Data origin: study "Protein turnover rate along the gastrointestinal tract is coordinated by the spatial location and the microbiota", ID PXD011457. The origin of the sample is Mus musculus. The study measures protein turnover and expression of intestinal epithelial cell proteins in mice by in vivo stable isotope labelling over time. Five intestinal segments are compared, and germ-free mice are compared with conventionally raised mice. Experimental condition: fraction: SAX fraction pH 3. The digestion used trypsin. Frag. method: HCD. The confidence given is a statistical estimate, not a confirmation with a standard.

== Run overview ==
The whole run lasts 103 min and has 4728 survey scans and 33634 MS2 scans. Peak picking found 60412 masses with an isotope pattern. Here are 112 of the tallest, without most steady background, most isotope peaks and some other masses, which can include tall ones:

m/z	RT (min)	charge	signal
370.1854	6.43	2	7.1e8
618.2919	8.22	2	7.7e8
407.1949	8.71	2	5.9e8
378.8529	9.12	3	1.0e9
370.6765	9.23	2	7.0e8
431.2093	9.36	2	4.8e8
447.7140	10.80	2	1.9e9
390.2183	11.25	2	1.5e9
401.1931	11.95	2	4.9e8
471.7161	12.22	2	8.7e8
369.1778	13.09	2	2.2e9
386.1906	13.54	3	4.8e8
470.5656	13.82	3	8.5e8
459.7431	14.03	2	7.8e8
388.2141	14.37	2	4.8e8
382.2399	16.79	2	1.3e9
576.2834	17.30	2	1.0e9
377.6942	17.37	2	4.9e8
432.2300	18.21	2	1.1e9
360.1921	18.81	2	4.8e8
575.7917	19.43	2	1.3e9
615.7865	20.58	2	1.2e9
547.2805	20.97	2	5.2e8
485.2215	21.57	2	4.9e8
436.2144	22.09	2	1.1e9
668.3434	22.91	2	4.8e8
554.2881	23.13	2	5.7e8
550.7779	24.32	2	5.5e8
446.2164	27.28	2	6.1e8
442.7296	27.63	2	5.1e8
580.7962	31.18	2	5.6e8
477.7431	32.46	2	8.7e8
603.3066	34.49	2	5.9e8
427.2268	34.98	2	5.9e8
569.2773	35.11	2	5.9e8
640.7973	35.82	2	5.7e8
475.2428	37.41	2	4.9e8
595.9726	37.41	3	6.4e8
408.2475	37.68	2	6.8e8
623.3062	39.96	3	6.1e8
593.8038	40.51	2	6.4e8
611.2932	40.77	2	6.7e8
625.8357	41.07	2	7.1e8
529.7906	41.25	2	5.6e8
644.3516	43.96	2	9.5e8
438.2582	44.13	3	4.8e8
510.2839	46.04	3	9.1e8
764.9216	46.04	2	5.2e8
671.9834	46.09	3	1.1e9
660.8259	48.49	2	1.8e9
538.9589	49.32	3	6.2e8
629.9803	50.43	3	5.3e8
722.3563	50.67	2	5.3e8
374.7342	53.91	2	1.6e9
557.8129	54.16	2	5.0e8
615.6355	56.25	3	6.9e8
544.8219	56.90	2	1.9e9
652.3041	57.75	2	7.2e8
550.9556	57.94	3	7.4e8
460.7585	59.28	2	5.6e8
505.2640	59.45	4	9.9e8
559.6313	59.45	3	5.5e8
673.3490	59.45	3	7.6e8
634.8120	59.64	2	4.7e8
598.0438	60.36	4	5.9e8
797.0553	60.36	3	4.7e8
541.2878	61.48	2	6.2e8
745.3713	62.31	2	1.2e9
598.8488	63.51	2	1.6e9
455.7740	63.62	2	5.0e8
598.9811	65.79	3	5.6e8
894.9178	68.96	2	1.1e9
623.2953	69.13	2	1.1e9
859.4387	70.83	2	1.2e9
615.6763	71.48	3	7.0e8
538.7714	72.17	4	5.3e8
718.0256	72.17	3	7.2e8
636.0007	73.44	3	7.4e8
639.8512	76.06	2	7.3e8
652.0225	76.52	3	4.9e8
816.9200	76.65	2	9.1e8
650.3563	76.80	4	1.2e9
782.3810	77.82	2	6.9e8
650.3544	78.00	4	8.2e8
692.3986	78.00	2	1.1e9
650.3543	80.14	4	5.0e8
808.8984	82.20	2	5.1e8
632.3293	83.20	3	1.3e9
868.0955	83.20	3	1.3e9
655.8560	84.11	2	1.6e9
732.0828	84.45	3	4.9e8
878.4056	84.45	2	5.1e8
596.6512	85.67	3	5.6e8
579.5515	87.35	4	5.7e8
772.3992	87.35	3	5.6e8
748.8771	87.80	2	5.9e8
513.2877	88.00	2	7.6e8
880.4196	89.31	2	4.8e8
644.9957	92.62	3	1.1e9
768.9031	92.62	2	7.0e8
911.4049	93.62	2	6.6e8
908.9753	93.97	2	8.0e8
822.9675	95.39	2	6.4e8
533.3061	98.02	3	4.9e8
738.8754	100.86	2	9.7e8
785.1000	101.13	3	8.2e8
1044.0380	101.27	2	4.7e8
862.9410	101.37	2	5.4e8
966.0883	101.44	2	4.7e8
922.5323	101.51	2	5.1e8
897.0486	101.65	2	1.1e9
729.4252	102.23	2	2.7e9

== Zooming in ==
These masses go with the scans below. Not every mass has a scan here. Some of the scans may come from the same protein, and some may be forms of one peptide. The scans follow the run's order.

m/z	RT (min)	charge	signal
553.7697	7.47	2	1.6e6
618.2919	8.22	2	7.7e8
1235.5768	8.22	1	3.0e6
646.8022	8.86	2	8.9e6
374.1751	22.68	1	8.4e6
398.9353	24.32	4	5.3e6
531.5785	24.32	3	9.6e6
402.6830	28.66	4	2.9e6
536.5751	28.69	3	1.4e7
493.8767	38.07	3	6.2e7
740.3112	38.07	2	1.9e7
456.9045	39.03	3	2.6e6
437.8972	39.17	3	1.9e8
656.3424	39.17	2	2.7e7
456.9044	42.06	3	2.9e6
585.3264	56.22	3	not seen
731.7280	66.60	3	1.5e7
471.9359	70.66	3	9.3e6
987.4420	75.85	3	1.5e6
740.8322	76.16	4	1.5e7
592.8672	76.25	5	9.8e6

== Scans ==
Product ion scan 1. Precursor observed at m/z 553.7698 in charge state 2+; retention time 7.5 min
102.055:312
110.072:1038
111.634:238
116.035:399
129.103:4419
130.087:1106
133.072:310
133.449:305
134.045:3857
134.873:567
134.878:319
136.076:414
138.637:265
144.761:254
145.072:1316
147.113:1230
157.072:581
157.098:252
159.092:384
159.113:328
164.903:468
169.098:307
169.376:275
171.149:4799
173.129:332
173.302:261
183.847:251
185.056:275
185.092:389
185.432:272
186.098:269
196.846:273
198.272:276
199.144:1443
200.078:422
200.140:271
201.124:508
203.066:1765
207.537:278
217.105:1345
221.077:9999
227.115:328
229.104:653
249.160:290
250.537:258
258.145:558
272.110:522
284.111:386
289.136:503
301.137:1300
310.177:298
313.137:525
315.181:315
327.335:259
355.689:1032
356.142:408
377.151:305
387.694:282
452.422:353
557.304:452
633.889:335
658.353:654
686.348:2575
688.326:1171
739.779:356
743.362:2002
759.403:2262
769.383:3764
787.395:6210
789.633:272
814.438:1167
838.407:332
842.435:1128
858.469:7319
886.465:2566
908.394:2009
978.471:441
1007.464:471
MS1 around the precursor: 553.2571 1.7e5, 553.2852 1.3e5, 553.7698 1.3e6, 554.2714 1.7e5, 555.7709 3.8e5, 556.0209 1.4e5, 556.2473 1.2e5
Candidate: VVSRDETVSD
Estimated probability: 99%
Peak assignments: 102.055 = immonium E; 116.035 = y1-H2O; 134.045 = y1; 171.149 = a2; 173.129 = internal TV-CO; 199.144 = b2; 201.124 = internal TV; 203.066 = y2-H2O; 221.077 = y2; 557.304 = b5; 658.353 = a6; 686.348 = b6; 759.403 = a7; 769.383 = b7-H2O; 787.395 = b7; 858.469 = a8; 886.465 = b8; 908.394 = y8; 1007.464 = y9

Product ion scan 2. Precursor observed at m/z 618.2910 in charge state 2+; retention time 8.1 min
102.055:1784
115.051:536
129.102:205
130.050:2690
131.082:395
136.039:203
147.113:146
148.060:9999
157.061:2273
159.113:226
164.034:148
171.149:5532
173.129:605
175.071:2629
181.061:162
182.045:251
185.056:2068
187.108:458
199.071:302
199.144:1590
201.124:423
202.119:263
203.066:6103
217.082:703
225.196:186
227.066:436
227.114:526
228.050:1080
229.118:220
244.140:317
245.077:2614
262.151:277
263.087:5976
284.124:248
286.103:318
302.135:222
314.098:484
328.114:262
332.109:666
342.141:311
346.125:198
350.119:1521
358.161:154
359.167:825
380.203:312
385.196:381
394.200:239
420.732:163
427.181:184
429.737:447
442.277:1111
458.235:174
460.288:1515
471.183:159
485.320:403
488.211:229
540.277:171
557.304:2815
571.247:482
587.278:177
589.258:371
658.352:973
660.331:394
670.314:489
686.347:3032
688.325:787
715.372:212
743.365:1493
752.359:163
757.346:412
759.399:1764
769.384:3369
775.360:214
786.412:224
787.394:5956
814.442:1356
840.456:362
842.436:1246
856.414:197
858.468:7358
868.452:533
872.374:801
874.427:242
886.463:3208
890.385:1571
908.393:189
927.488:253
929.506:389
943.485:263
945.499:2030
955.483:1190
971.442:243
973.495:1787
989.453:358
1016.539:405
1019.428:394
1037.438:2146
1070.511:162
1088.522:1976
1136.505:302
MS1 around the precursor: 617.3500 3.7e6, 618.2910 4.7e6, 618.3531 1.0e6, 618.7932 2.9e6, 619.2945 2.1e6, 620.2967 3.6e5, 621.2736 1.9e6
Compared with scan 1, this peptide measures about 129.04 Da heavier. Recurring here: that scan's b2, b5, b6, b7 and b8. Moved by the same mass: scan 1's y1 to 263.087 (y2 here), y2 to 350.119 (y3 here), y8 to 1037.438 (y9 here), y9 to 1136.505 (y10 here).
Candidate: VVSRDETVSDE
Estimated probability: 99%
Peak assignments: 102.055 = immonium E; 130.050 = y1-H2O; 148.060 = y1; 159.113 = internal VS-CO; 171.149 = a2; 173.129 = internal TV-CO; 175.071 = internal SD-CO; 185.056 = internal SD-H2O; 187.108 = internal VS; 199.144 = b2; 201.124 = internal TV; 203.066 = internal SD; 244.140 = internal SR; 245.077 = y2-H2O; 263.087 = y2; 284.124 = internal VSD-H2O; 302.135 = internal VSD; 328.114 = internal DET-H2O; 332.109 = y3-H2O; 346.125 = internal DET; 350.119 = y3; 359.167 = internal SRD; 385.196 = b7-H2O^2+; 394.200 = b7^2+; 442.277 = b4; 458.235 = internal VSRD; 488.211 = internal SRDE; 540.277 = b5-NH3; 557.304 = b5; 658.352 = a6; 686.347 = b6; 759.399 = a7; 769.384 = b7-H2O; 787.394 = b7; 858.468 = a8; 868.452 = b8-H2O; 886.463 = b8; 945.499 = a9; 955.483 = b9-H2O; 973.495 = b9; 1019.428 = y9-H2O; 1037.438 = y9; 1070.511 = b10-H2O; 1088.522 = b10; 1136.505 = y10

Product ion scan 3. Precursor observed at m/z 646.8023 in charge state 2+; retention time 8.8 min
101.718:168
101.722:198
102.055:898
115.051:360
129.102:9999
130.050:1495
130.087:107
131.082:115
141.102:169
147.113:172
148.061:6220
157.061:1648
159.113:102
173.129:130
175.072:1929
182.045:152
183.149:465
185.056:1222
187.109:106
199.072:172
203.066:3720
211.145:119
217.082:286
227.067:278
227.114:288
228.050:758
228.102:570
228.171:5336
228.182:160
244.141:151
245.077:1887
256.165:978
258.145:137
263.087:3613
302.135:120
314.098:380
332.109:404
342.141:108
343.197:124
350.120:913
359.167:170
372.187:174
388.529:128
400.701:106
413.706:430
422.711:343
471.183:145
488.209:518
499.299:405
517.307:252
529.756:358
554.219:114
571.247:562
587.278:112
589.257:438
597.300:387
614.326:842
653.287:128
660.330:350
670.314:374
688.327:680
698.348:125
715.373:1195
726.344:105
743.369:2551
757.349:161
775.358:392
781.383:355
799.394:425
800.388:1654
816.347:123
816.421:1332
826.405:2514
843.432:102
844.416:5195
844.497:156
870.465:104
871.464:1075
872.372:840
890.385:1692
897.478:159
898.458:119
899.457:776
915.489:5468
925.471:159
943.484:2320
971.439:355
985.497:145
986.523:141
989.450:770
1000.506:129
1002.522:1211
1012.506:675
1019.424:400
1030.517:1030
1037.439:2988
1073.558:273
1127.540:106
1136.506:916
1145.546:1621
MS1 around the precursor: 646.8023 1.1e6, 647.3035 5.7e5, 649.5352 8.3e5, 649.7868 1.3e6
Compared with scan 2, the neutral mass is about 57.02 Da heavier. Recurring here: scan 2's y1, y2, y3, y9 and y10. Moved by the same mass: scan 2's b2 to 256.165, b4 to 499.299, b5 to 614.326, b6 to 743.369, b7 to 844.416.
Candidate: [Carbamidomethyl]-VVSRDETVSDE
Estimated probability: 85%
Peak assignments: 102.055 = immonium E; 129.102 = a1; 130.050 = y1-H2O; 148.061 = y1; 159.113 = internal VS-CO; 175.072 = internal SD-CO; 185.056 = internal SD-H2O; 187.109 = internal VS; 203.066 = internal SD; 228.171 = a2; 244.141 = internal SR; 245.077 = y2-H2O; 256.165 = b2; 263.087 = y2; 302.135 = internal VSD; 332.109 = y3-H2O; 343.197 = b3; 350.120 = y3; 359.167 = internal SRD; 372.187 = b6^2+; 413.706 = b7-H2O^2+; 422.711 = b7^2+; 488.209 = internal SRDE; 499.299 = b4; 597.300 = b5-NH3; 614.326 = b5; 715.373 = a6; 726.344 = b6-NH3; 743.369 = b6; 816.421 = a7; 826.405 = b7-H2O; 844.416 = b7; 915.489 = a8; 925.471 = b8-H2O; 943.484 = b8; 1002.522 = a9; 1012.506 = b9-H2O; 1019.424 = y9-H2O; 1030.517 = b9; 1037.439 = y9; 1127.540 = b10-H2O; 1136.506 = y10; 1145.546 = b10

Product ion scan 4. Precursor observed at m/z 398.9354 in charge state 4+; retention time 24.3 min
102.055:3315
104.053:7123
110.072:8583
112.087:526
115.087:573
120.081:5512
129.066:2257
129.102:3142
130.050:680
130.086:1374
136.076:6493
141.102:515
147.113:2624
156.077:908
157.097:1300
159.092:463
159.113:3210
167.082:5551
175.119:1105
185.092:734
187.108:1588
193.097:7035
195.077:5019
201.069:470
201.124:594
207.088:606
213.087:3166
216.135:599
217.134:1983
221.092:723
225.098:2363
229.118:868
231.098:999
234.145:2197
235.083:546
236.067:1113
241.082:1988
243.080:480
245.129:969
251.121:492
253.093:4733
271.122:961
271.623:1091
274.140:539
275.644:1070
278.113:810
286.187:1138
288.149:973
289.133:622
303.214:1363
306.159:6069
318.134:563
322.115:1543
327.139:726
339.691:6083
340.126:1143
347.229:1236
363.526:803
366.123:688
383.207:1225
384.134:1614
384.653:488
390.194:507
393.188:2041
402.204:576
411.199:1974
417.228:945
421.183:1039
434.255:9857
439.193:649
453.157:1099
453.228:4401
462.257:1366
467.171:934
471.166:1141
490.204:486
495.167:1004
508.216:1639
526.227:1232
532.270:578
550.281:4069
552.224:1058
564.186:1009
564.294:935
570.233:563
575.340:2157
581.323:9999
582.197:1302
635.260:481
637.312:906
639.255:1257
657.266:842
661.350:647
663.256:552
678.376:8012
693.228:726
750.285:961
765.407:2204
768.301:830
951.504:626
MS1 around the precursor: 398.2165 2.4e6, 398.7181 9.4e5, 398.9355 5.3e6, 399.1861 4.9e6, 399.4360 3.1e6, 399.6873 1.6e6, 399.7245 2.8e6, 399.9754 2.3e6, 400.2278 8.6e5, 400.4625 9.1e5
Candidate: EEMDHSVSPFMRK
Estimated probability: 99%
Peak assignments: 102.055 = a1; 104.053 = immonium M; 110.072 = immonium H; 112.087 = immonium R-NH3; 120.081 = immonium F; 129.102 = y1-H2O; 130.086 = y1-NH3; 147.113 = y1; 231.098 = a2; 241.082 = b2-H2O; 274.140 = internal SVS; 286.187 = y2-NH3; 303.214 = y2; 322.115 = internal DHS-H2O; 339.691 = y5^2+; 340.126 = internal DHS; 363.526 = y9^3+; 383.207 = y6^2+; 384.134 = internal MDH; 411.199 = internal HSVS; 417.228 = y3-NH3; 434.255 = y3; 439.193 = internal DHSV; 471.166 = internal MDHS; 532.270 = internal PFMR; 564.294 = y4-NH3; 581.323 = y4; 661.350 = y5-NH3; 678.376 = y5; 765.407 = y6; 951.504 = y8

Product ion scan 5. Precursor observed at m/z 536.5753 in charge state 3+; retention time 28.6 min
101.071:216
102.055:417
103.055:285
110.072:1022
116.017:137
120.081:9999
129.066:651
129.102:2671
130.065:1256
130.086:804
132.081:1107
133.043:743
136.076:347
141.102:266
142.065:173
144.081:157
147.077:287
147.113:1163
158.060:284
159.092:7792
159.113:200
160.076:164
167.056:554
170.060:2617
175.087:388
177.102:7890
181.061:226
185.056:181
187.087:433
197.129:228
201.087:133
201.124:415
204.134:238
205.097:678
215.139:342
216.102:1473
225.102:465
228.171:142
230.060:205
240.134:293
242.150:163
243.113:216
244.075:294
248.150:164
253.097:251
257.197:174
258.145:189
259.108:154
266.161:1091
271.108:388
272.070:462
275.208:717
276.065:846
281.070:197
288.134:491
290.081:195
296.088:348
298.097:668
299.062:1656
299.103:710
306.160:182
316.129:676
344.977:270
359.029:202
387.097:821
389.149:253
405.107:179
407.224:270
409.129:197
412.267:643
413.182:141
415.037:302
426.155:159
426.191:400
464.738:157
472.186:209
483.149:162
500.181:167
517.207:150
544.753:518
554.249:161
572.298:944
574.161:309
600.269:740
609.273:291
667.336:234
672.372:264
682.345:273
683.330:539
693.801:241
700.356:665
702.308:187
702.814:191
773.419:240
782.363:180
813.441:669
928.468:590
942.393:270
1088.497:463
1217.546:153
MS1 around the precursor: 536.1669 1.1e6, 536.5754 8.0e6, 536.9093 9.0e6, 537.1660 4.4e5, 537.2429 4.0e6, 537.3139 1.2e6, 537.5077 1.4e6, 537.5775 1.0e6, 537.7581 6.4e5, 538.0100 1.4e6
Candidate: GFWEC[Carbamidomethyl]DIQC[Carbamidomethyl]HKK
Estimated probability: 99%
Peak assignments: 101.071 = immonium Q; 102.055 = immonium E; 110.072 = immonium H; 120.081 = immonium F; 129.102 = y1-H2O; 130.086 = y1-NH3; 133.043 = immonium C(cam); 147.113 = y1; 159.092 = immonium W; 177.102 = a2; 187.087 = b2-H2O; 205.097 = b2; 242.150 = internal IQ; 257.197 = y2-H2O; 266.161 = internal HK; 272.070 = internal EC[Carbamidomethyl]-H2O; 275.208 = y2; 276.065 = internal C[Carbamidomethyl]D; 288.134 = internal WE-CO; 290.081 = internal EC[Carbamidomethyl]; 298.097 = internal C[Carbamidomethyl]H; 316.129 = internal WE; 387.097 = internal EC[Carbamidomethyl]D-H2O; 389.149 = internal C[Carbamidomethyl]DI; 405.107 = internal EC[Carbamidomethyl]D; 407.224 = y6^2+; 412.267 = y3; 426.155 = internal QC[Carbamidomethyl]H; 426.191 = internal C[Carbamidomethyl]HK; 464.738 = y7^2+; 517.207 = internal C[Carbamidomethyl]DIQ; 544.753 = y8^2+; 554.249 = internal QC[Carbamidomethyl]HK; 572.298 = y4; 600.269 = y9-H2O^2+; 609.273 = y9^2+; 683.330 = y5-NH3; 693.801 = y10-NH3^2+; 700.356 = y5; 702.308 = y10^2+; 702.814 = y10^2+ M+1; 813.441 = y6; 928.468 = y7; 1088.497 = y8; 1217.546 = y9

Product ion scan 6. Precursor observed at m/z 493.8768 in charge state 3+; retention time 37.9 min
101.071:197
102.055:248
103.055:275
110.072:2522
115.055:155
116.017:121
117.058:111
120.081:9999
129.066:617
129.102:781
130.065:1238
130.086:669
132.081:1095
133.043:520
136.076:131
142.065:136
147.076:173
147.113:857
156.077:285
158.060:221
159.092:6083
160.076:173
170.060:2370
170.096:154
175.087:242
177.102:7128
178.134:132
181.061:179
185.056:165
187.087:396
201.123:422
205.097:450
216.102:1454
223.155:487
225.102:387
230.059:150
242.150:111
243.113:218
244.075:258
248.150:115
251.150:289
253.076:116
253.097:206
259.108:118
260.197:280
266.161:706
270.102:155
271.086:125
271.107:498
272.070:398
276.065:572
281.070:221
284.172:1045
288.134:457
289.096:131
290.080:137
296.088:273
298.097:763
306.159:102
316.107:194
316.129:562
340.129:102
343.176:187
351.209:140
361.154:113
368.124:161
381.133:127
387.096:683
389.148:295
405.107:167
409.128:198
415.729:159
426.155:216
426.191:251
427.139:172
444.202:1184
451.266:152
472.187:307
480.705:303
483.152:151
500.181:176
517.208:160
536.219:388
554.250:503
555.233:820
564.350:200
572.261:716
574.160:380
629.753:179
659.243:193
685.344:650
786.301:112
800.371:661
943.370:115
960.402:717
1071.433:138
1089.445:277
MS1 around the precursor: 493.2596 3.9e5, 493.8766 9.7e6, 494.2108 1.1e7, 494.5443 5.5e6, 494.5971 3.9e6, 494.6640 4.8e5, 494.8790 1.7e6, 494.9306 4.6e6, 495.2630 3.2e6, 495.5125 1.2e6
Compared with scan 5, this peptide measures about 128.10 Da lighter. Recurring here: scan 5's b2 and y1. Moved by the same mass, divided by the ion's charge: that scan's y3 to 284.172 (y2 here), y4 to 444.202 (y3 here), y5 to 572.261 (y4 here), y6 to 685.344 (y5 here), y6^2+ to 343.176 (y5^2+ here).
Candidate: GFWEC[Carbamidomethyl]DIQC[Carbamidomethyl]HK
Estimated probability: 99%
Peak assignments: 101.071 = immonium Q; 102.055 = immonium E; 110.072 = immonium H; 120.081 = immonium F; 129.102 = y1-H2O; 130.086 = y1-NH3; 133.043 = immonium C(cam); 147.113 = y1; 159.092 = immonium W; 177.102 = a2; 187.087 = b2-H2O; 205.097 = b2; 242.150 = internal IQ; 266.161 = y2-H2O; 270.102 = internal C[Carbamidomethyl]H-CO; 272.070 = internal EC[Carbamidomethyl]-H2O; 276.065 = internal C[Carbamidomethyl]D; 284.172 = y2; 288.134 = internal WE-CO; 289.096 = internal QC[Carbamidomethyl]; 290.080 = internal EC[Carbamidomethyl]; 298.097 = internal C[Carbamidomethyl]H; 316.129 = internal WE; 343.176 = y5^2+; 387.096 = internal EC[Carbamidomethyl]D-H2O; 389.148 = internal C[Carbamidomethyl]DI; 405.107 = internal EC[Carbamidomethyl]D; 426.155 = internal QC[Carbamidomethyl]H; 426.191 = y3-H2O; 444.202 = y3; 472.187 = y7-NH3^2+; 480.705 = y7^2+; 517.208 = internal C[Carbamidomethyl]DIQ; 536.219 = y8-H2O^2+; 554.250 = y4-H2O; 555.233 = y4-NH3; 572.261 = y4; 629.753 = y9-NH3^2+; 685.344 = y5; 800.371 = y6; 943.370 = y7-NH3; 960.402 = y7; 1071.433 = y8-H2O; 1089.445 = y8

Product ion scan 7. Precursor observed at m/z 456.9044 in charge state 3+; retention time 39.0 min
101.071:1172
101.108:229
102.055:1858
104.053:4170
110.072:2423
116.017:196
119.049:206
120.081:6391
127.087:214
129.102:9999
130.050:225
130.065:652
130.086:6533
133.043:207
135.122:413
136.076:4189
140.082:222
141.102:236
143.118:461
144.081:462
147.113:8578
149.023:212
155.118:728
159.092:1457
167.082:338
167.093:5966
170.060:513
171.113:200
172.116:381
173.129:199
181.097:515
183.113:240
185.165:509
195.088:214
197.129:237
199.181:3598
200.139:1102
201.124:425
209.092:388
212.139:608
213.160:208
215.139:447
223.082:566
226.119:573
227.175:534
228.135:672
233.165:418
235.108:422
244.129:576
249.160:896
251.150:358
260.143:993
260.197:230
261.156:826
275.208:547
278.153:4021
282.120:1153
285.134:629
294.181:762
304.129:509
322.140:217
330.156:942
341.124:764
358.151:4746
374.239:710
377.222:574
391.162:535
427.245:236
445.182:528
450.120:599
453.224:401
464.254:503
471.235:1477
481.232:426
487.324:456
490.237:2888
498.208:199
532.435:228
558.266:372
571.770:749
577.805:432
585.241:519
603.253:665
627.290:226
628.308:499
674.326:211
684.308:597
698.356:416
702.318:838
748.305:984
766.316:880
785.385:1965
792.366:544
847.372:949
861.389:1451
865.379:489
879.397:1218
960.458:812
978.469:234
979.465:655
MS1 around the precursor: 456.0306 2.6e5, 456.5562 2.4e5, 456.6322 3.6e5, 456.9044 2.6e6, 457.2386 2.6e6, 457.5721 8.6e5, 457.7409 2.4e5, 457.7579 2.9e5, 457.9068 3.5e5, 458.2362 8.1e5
Candidate: ILYH[Carbamidomethyl]SSFSVMK
Estimated probability: 90%
Peak assignments: 101.108 = immonium K; 104.053 = immonium M; 110.072 = immonium H; 120.081 = immonium F; 129.102 = y1-H2O; 130.086 = y1-NH3; 136.076 = immonium Y; 147.113 = y1; 199.181 = a2; 227.175 = b2; 235.108 = internal SF; 260.143 = y2-H2O; 278.153 = y2; 282.120 = internal H[Carbamidomethyl]S; 304.129 = internal SSF-H2O; 322.140 = internal SSF; 330.156 = internal YH[Carbamidomethyl]-CO; 358.151 = internal YH[Carbamidomethyl]; 377.222 = y3; 445.182 = internal YH[Carbamidomethyl]S; 464.254 = y4; 471.235 = internal LYH[Carbamidomethyl]; 481.232 = y8-H2O^2+; 490.237 = y8^2+; 558.266 = internal LYH[Carbamidomethyl]S; 571.770 = y9^2+; 628.308 = y10^2+; 698.356 = y6; 785.385 = y7; 979.465 = y8

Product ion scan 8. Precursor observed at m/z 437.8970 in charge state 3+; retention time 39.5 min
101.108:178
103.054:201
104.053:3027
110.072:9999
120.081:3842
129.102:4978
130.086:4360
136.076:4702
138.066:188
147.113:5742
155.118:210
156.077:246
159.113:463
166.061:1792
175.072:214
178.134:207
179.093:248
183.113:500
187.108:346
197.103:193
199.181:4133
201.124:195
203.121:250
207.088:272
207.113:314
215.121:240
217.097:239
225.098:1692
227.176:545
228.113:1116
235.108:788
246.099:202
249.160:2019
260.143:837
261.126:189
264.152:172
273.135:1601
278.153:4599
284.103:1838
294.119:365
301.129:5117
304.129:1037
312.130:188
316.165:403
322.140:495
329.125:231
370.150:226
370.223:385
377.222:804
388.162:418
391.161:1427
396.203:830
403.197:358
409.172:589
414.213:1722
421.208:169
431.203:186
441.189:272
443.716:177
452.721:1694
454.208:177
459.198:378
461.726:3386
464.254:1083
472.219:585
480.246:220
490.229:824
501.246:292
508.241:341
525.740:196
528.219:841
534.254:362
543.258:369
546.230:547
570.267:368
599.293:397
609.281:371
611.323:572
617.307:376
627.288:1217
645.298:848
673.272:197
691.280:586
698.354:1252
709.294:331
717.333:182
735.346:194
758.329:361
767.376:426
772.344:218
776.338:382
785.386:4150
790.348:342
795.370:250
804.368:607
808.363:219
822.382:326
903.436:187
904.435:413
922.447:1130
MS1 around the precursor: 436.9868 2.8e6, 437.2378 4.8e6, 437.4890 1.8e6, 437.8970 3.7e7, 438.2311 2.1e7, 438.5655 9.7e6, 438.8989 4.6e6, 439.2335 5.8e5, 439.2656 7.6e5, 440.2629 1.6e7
Compared with scan 7, the neutral mass is about 57.02 Da lighter. Recurring here: that scan's b2, y1, y2, y3, y4, y6 and y7. Shifted by that mass, divided by the ion's charge: scan 7's y8 to 922.447, y8^2+ to 461.726, y9^2+ to 543.258.
Candidate: ILYHSSFSVMK
Estimated probability: 99%
Peak assignments: 101.108 = immonium K; 104.053 = immonium M; 110.072 = immonium H; 120.081 = immonium F; 129.102 = y1-H2O; 130.086 = y1-NH3; 136.076 = immonium Y; 147.113 = y1; 159.113 = internal SV-CO; 175.072 = internal SS; 187.108 = internal SV; 197.103 = internal HS-CO; 199.181 = a2; 207.088 = internal HS-H2O; 207.113 = internal SF-CO; 217.097 = internal SF-H2O; 225.098 = internal HS; 227.176 = b2; 235.108 = internal SF; 260.143 = y2-H2O; 261.126 = y2-NH3; 264.152 = b4^2+; 273.135 = internal YH-CO; 278.153 = y2; 294.119 = internal HSS-H2O; 301.129 = internal YH; 304.129 = internal SSF-H2O; 312.130 = internal HSS; 322.140 = internal SSF; 370.150 = internal YHS-H2O; 377.222 = y3; 388.162 = internal YHS; 409.172 = internal SSFS; 414.213 = internal LYH; 421.208 = internal SFSV; 452.721 = y8-H2O^2+; 459.198 = internal HSSF; 461.726 = y8^2+; 464.254 = y4; 501.246 = internal LYHS; 534.254 = y9-H2O^2+; 543.258 = y9^2+; 611.323 = y5; 698.354 = y6; 767.376 = y7-H2O; 785.386 = y7; 904.435 = y8-H2O; 922.447 = y8

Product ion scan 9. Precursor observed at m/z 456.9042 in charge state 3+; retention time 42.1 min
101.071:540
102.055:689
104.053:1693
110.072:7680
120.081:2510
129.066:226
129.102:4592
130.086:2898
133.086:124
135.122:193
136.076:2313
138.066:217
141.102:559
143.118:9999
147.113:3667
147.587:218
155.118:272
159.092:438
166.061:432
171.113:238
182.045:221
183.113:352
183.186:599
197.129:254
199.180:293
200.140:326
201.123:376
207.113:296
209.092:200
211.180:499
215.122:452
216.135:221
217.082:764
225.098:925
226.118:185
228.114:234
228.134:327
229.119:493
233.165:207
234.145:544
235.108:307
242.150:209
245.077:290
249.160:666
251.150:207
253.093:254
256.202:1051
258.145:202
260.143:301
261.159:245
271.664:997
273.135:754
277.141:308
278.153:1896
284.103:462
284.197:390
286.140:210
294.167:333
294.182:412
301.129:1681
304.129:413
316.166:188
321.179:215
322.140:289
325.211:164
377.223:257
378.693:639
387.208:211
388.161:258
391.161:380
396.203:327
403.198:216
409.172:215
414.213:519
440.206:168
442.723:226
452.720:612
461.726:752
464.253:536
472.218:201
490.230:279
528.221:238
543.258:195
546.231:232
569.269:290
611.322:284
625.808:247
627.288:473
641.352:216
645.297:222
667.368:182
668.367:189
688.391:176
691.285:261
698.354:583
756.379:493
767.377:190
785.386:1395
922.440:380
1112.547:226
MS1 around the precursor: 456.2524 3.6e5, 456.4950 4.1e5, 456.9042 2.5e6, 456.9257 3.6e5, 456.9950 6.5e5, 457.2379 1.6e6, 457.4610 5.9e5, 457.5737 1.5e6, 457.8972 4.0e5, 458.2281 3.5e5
Same precursor as scan 7, but 3 min later. A modification may sit on another residue here, which would move the fragments between the two sites. Recurring here: scan 7's y1, y2, y3, y4, y6 and y7.
Candidate: [Carbamidomethyl]-ILYHSSFSVMK
Estimated probability: 85%
Peak assignments: 104.053 = immonium M; 110.072 = immonium H; 120.081 = immonium F; 129.102 = y1-H2O; 130.086 = y1-NH3; 136.076 = immonium Y; 143.118 = a1; 147.113 = y1; 171.113 = b1; 207.113 = internal SF-CO; 225.098 = internal HS; 235.108 = internal SF; 256.202 = a2; 260.143 = y2-H2O; 273.135 = internal YH-CO; 278.153 = y2; 284.197 = b2; 301.129 = internal YH; 304.129 = internal SSF-H2O; 322.140 = internal SSF; 377.223 = y3; 388.161 = internal YHS; 409.172 = internal SSFS; 414.213 = internal LYH; 452.720 = y8-H2O^2+; 461.726 = y8^2+; 464.253 = y4; 543.258 = y9^2+; 611.322 = y5; 698.354 = y6; 767.377 = y7-H2O; 785.386 = y7; 922.440 = y8

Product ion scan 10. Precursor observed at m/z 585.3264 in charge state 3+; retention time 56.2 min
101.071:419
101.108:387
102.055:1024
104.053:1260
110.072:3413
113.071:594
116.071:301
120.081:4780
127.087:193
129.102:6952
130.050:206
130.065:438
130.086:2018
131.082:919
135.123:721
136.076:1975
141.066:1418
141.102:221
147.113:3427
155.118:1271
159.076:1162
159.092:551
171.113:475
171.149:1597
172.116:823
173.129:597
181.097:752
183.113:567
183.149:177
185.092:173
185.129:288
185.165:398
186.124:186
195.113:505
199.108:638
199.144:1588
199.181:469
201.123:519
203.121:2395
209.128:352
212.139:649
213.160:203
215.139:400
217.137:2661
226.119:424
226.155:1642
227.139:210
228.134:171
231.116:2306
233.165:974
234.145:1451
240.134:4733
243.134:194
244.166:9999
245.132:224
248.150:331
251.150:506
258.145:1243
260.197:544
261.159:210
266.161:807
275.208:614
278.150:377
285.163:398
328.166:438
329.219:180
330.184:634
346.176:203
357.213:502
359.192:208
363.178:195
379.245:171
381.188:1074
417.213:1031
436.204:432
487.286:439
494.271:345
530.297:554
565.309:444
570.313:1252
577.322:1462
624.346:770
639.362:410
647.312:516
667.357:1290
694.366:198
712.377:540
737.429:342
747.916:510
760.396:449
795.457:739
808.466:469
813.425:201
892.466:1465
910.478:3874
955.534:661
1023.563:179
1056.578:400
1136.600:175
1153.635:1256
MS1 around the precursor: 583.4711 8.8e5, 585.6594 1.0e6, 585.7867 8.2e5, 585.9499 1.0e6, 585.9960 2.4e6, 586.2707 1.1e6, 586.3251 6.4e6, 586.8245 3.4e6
Candidate: GTVVMIPTFALHKDPK
Estimated probability: 99%
Peak assignments: 101.108 = immonium K; 104.053 = immonium M; 110.072 = immonium H; 120.081 = immonium F; 129.102 = y1-H2O; 130.086 = y1-NH3; 131.082 = a2; 141.066 = b2-H2O; 147.113 = y1; 159.076 = b2; 171.113 = internal PT-CO; 171.149 = internal VV-CO; 173.129 = internal TV-CO; 181.097 = internal PT-H2O; 183.113 = internal TV-H2O; 185.129 = internal AL; 199.108 = internal PT; 199.144 = internal VV; 201.123 = internal TV; 203.121 = internal VM-CO; 217.137 = internal MI-CO; 226.155 = y2-H2O; 227.139 = y2-NH3; 231.116 = internal VM; 240.134 = b3-H2O; 244.166 = y2; 245.132 = internal MI; 251.150 = internal LH; 258.145 = b3; 266.161 = internal HK; 328.166 = internal PTF-H2O; 329.219 = a4; 330.184 = internal VVM; 346.176 = internal PTF; 357.213 = b4; 359.192 = y3; 379.245 = internal LHK; 381.188 = internal HKD; 417.213 = internal PTFA; 487.286 = y4; 494.271 = internal LHKD; 530.297 = internal PTFAL; 577.322 = y10^2+; 624.346 = y5; 667.357 = internal PTFALH; 737.429 = y6; 808.466 = y7; 955.534 = y8; 1056.578 = y9; 1136.600 = y10-NH3; 1153.635 = y10

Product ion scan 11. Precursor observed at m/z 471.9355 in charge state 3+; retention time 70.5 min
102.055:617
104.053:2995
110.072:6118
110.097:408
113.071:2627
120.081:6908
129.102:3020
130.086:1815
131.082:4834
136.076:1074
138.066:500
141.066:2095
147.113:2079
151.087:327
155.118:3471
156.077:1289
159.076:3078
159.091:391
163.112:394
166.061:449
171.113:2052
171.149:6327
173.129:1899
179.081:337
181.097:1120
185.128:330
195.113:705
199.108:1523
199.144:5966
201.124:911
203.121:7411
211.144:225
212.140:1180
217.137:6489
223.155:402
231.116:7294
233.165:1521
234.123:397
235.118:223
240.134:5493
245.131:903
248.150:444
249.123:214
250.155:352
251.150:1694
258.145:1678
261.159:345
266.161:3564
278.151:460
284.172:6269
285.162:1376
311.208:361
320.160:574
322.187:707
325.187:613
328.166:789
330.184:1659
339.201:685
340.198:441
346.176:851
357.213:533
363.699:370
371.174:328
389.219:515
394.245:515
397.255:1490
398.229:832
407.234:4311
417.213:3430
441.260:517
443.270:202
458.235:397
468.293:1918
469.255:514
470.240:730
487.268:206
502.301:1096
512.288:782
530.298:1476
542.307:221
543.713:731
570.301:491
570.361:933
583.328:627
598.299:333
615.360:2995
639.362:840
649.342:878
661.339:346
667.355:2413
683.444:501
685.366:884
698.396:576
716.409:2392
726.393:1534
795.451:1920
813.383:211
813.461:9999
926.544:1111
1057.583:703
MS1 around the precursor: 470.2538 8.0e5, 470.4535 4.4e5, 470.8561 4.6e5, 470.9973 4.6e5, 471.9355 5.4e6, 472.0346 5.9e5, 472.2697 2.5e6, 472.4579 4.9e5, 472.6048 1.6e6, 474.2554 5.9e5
Relative to scan 10, this peptide measures about 340.17 Da lighter. Recurring here: scan 10's b2, b3, b4 and y1. Moved by the same mass: that scan's y5 to 284.172 (y2 here), y6 to 397.255 (y3 here), y7 to 468.293 (y4 here), y8 to 615.360 (y5 here), y9 to 716.409 (y6 here).
Candidate: GTVVMIPTFALHK
Estimated probability: 99%
Peak assignments: 104.053 = immonium M; 110.072 = immonium H; 120.081 = immonium F; 129.102 = y1-H2O; 130.086 = y1-NH3; 131.082 = a2; 141.066 = b2-H2O; 147.113 = y1; 159.076 = b2; 171.113 = internal PT-CO; 171.149 = internal VV-CO; 173.129 = internal TV-CO; 181.097 = internal PT-H2O; 185.128 = internal AL; 199.108 = internal PT; 199.144 = internal VV; 201.124 = internal TV; 203.121 = internal VM-CO; 211.144 = internal IP; 217.137 = internal MI-CO; 223.155 = internal LH-CO; 231.116 = internal VM; 240.134 = b3-H2O; 245.131 = internal MI; 249.123 = internal TF; 251.150 = internal LH; 258.145 = b3; 266.161 = y2-H2O; 284.172 = y2; 320.160 = internal TFA; 322.187 = internal ALH; 328.166 = internal PTF-H2O; 330.184 = internal VVM; 339.201 = b4-H2O; 346.176 = internal PTF; 357.213 = b4; 397.255 = y3; 398.229 = y7-H2O^2+; 407.234 = y7^2+; 417.213 = internal PTFA; 443.270 = internal VVMI; 468.293 = y4; 469.255 = internal FALH; 470.240 = b5-H2O; 530.298 = internal PTFAL; 583.328 = b6-H2O; 615.360 = y5; 667.355 = internal PTFALH; 698.396 = b7; 716.409 = y6; 795.451 = y7-H2O; 813.461 = y7; 926.544 = y8; 1057.583 = y9

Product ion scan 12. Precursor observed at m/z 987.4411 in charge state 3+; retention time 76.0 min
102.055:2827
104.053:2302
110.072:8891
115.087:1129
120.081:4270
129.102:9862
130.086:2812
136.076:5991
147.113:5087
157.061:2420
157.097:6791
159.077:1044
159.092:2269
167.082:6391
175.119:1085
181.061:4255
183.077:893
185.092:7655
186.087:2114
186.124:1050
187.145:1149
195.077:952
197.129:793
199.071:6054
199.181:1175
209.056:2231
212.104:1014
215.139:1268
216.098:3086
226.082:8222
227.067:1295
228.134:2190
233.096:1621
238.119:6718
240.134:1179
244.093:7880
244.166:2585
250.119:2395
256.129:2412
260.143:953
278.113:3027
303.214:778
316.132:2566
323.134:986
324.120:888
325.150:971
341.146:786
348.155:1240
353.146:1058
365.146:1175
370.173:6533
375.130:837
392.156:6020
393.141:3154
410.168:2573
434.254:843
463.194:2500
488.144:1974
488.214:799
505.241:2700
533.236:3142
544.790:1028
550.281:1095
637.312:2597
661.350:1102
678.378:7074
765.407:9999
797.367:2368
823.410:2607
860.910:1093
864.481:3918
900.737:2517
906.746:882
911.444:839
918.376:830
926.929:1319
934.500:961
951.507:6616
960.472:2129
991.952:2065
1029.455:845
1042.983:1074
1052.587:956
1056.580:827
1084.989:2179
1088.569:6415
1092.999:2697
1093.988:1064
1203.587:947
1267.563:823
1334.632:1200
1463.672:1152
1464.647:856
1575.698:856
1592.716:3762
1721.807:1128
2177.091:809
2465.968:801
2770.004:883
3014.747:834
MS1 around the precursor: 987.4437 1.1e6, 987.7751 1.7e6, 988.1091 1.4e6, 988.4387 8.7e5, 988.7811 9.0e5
Against scan 4, this peptide measures about 1367.59 Da heavier. Shared peaks include scan 4's y1, y2, y3, y5, y6 and y8.
Candidate: ENPSANYTTMMKEEMDHSVSPFMRK
Estimated probability: 99%
Peak assignments: 102.055 = a1; 104.053 = immonium M; 110.072 = immonium H; 120.081 = immonium F; 129.102 = y1-H2O; 130.086 = y1-NH3; 136.076 = immonium Y; 147.113 = y1; 157.097 = internal PS-CO; 159.077 = internal SA; 167.082 = internal PS-H2O; 185.092 = internal PS; 186.087 = internal AN; 212.104 = internal NP; 216.098 = a2; 226.082 = b2-H2O; 227.067 = b2-NH3; 233.096 = internal TM; 238.119 = internal PSA-H2O; 244.093 = b2; 250.119 = internal NY-CO; 256.129 = internal PSA; 260.143 = internal MK; 278.113 = internal NY; 303.214 = y2; 323.134 = b3-H2O; 324.120 = b3-NH3; 341.146 = b3; 370.173 = internal NPSA; 410.168 = b4-H2O; 434.254 = y3; 533.236 = internal PSANY; 544.790 = y9^2+; 661.350 = y5-NH3; 678.378 = y5; 765.407 = y6; 860.910 = y14^2+; 864.481 = y7; 951.507 = y8; 991.952 = y16^2+; 1088.569 = y9; 1092.999 = y18^2+; 1203.587 = y10; 1334.632 = y11; 1463.672 = y12; 1575.698 = y13-NH3; 1592.716 = y13

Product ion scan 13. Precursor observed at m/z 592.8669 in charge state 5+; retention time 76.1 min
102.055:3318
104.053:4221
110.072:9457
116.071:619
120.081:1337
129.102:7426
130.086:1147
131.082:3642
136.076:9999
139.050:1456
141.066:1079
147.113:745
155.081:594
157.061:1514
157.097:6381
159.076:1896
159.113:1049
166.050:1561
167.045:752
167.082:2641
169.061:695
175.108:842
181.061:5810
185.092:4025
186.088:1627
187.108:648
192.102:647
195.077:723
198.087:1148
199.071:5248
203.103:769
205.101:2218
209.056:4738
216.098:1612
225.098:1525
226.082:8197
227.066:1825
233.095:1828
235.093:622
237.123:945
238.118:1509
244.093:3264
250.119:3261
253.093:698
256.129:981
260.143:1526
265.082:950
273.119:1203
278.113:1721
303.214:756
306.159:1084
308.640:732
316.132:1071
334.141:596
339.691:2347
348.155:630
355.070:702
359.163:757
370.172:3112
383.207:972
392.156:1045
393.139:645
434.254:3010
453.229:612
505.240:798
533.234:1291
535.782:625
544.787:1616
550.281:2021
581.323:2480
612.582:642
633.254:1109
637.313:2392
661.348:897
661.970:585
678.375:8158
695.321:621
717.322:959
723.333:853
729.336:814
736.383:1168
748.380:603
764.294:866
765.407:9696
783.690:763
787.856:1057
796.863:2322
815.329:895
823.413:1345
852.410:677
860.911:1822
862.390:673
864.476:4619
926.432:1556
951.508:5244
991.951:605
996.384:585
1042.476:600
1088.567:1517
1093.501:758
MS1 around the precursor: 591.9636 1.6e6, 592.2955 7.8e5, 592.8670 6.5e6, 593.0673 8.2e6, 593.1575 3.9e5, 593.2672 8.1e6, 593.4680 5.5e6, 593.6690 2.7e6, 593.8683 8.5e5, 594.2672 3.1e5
The same neutral mass as scan 12, in a different charge state and at about the same time. Recurring here: that scan's y5, y6, y7, y8, y9, y9^2+, y14^2+ and y16^2+.
Candidate: ENPSANYTTMMKEEMDHSVSPFMRK
Estimated probability: 99%
Peak assignments: 102.055 = a1; 104.053 = immonium M; 110.072 = immonium H; 120.081 = immonium F; 129.102 = y1-H2O; 130.086 = y1-NH3; 131.082 = internal SA-CO; 136.076 = immonium Y; 141.066 = internal SA-H2O; 147.113 = y1; 157.097 = internal PS-CO; 159.076 = internal SA; 159.113 = internal SV-CO; 167.082 = internal PS-H2O; 175.108 = internal TT-CO; 185.092 = internal PS; 186.088 = internal AN; 187.108 = internal SV; 203.103 = internal TT; 205.101 = internal TM-CO; 216.098 = a2; 225.098 = internal HS; 226.082 = b2-H2O; 227.066 = b2-NH3; 233.095 = internal TM; 238.118 = internal PSA-H2O; 244.093 = b2; 250.119 = internal NY-CO; 253.093 = internal DH; 256.129 = internal PSA; 260.143 = internal MK; 273.119 = internal SAN; 278.113 = internal NY; 303.214 = y2; 316.132 = internal TTM-H2O; 334.141 = internal TTM; 339.691 = y5^2+; 370.172 = internal NPSA; 383.207 = y6^2+; 434.254 = y3; 533.234 = internal PSANY; 535.782 = y9-H2O^2+; 544.787 = y9^2+; 581.323 = y4; 661.348 = y5-NH3; 678.375 = y5; 695.321 = y17^3+; 723.333 = y12-H2O^2+; 748.380 = y6-NH3; 765.407 = y6; 787.856 = y13-H2O^2+; 796.863 = y13^2+; 860.911 = y14^2+; 864.476 = y7; 926.432 = y15^2+; 951.508 = y8; 991.951 = y16^2+; 1042.476 = y17^2+; 1088.567 = y9

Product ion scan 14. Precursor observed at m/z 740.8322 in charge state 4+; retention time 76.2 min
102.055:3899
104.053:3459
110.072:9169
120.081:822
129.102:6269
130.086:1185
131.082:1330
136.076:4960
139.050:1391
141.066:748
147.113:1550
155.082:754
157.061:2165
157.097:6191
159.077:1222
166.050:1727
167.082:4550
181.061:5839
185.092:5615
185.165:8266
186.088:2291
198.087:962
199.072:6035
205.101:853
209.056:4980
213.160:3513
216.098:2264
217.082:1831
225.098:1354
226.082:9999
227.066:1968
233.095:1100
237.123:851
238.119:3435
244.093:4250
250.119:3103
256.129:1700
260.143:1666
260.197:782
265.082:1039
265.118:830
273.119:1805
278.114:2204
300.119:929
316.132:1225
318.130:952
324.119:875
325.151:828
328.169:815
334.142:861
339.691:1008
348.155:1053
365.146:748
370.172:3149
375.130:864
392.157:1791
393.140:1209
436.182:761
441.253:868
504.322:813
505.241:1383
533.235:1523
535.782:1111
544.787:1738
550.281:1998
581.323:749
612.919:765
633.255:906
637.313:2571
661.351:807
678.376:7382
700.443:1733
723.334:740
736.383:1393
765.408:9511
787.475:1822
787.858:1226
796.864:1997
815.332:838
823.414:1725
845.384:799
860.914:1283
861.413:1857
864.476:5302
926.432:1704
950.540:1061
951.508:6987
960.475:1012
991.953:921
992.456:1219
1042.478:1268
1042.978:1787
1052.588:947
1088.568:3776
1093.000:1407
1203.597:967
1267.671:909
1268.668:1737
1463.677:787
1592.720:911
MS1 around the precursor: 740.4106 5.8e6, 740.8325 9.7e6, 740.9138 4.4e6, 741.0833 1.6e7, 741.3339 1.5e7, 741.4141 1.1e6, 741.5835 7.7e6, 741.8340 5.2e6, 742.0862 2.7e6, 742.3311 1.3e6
The same neutral mass as scan 13, at another charge and at about the same time. The peaks in common include that scan's y8, y9, y9^2+, y13^2+, y14^2+, y15^2+, y16^2+ and y17^2+.
Candidate: ENPSANYTTMMKEEMDHSVSPFMRK
Estimated probability: 99%
Peak assignments: 102.055 = a1; 104.053 = immonium M; 110.072 = immonium H; 120.081 = immonium F; 129.102 = y1-H2O; 130.086 = y1-NH3; 131.082 = internal SA-CO; 136.076 = immonium Y; 141.066 = internal SA-H2O; 147.113 = y1; 157.097 = internal PS-CO; 159.077 = internal SA; 167.082 = internal PS-H2O; 185.092 = internal PS; 186.088 = internal AN; 205.101 = internal TM-CO; 216.098 = a2; 225.098 = internal HS; 226.082 = b2-H2O; 227.066 = b2-NH3; 233.095 = internal TM; 237.123 = internal YT-CO; 238.119 = internal PSA-H2O; 244.093 = b2; 250.119 = internal NY-CO; 256.129 = internal PSA; 260.143 = internal MK; 265.118 = internal YT; 273.119 = internal SAN; 278.114 = internal NY; 316.132 = internal TTM-H2O; 324.119 = b3-NH3; 334.142 = internal TTM; 339.691 = y5^2+; 370.172 = internal NPSA; 436.182 = internal SANY; 533.235 = internal PSANY; 535.782 = y9-H2O^2+; 544.787 = y9^2+; 581.323 = y4; 661.351 = y5-NH3; 678.376 = y5; 723.334 = y12-H2O^2+; 765.408 = y6; 787.858 = y13-H2O^2+; 796.864 = y13^2+; 860.914 = y14^2+; 861.413 = y14^2+ M+1; 864.476 = y7; 926.432 = y15^2+; 951.508 = y8; 991.953 = y16^2+; 992.456 = y16^2+ M+1; 1042.478 = y17^2+; 1042.978 = y17^2+ M+1; 1088.568 = y9; 1093.000 = y18^2+; 1203.597 = y10; 1463.677 = y12; 1592.720 = y13

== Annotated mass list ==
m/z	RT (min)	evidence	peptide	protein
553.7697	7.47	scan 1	VVSRDETVSD	Cyp3a13
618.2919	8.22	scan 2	VVSRDETVSDE	Cyp3a13
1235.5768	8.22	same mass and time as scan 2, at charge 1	VVSRDETVSDE	Cyp3a13
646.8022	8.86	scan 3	[Carbamidomethyl]-VVSRDETVSDE	Cyp3a13
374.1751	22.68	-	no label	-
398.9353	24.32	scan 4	EEMDHSVSPFMRK	Sult1d1
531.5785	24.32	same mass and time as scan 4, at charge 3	EEMDHSVSPFMRK	Sult1d1
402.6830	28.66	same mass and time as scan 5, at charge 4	GFWEC[Carbamidomethyl]DIQC[Carbamidomethyl]HKK	Cyp3a13
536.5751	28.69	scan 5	GFWEC[Carbamidomethyl]DIQC[Carbamidomethyl]HKK	Cyp3a13
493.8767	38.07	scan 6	GFWEC[Carbamidomethyl]DIQC[Carbamidomethyl]HK	Cyp3a13
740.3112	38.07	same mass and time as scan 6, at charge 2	GFWEC[Carbamidomethyl]DIQC[Carbamidomethyl]HK	Cyp3a13
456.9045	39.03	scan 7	ILYH[Carbamidomethyl]SSFSVMK	Sult1d1
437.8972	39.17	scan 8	ILYHSSFSVMK	Sult1d1
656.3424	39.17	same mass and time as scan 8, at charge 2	ILYHSSFSVMK	Sult1d1
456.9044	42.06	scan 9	[Carbamidomethyl]-ILYHSSFSVMK	Sult1d1
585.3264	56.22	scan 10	GTVVMIPTFALHKDPK	Cyp3a13
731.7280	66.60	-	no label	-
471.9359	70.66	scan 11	GTVVMIPTFALHK	Cyp3a13
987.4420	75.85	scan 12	ENPSANYTTMMKEEMDHSVSPFMRK	Sult1d1
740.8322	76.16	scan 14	ENPSANYTTMMKEEMDHSVSPFMRK	Sult1d1
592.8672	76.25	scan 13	ENPSANYTTMMKEEMDHSVSPFMRK	Sult1d1

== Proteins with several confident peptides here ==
- Scans 1, 2, 3, 5, 6, 10 and 11: 6 peptides of Cytochrome P450 3A13 (Cyp3a13, Q64464). These scans cover residues 56-67, 391-406 and 493-503 of its 503 residues.
- Scans 4, 7, 8, 9, 12, 13 and 14: 3 peptides of Sulfotransferase 1 family member D1 (Sult1d1, Q3UZZ6). These scans cover residues 223-258 of its 295 residues.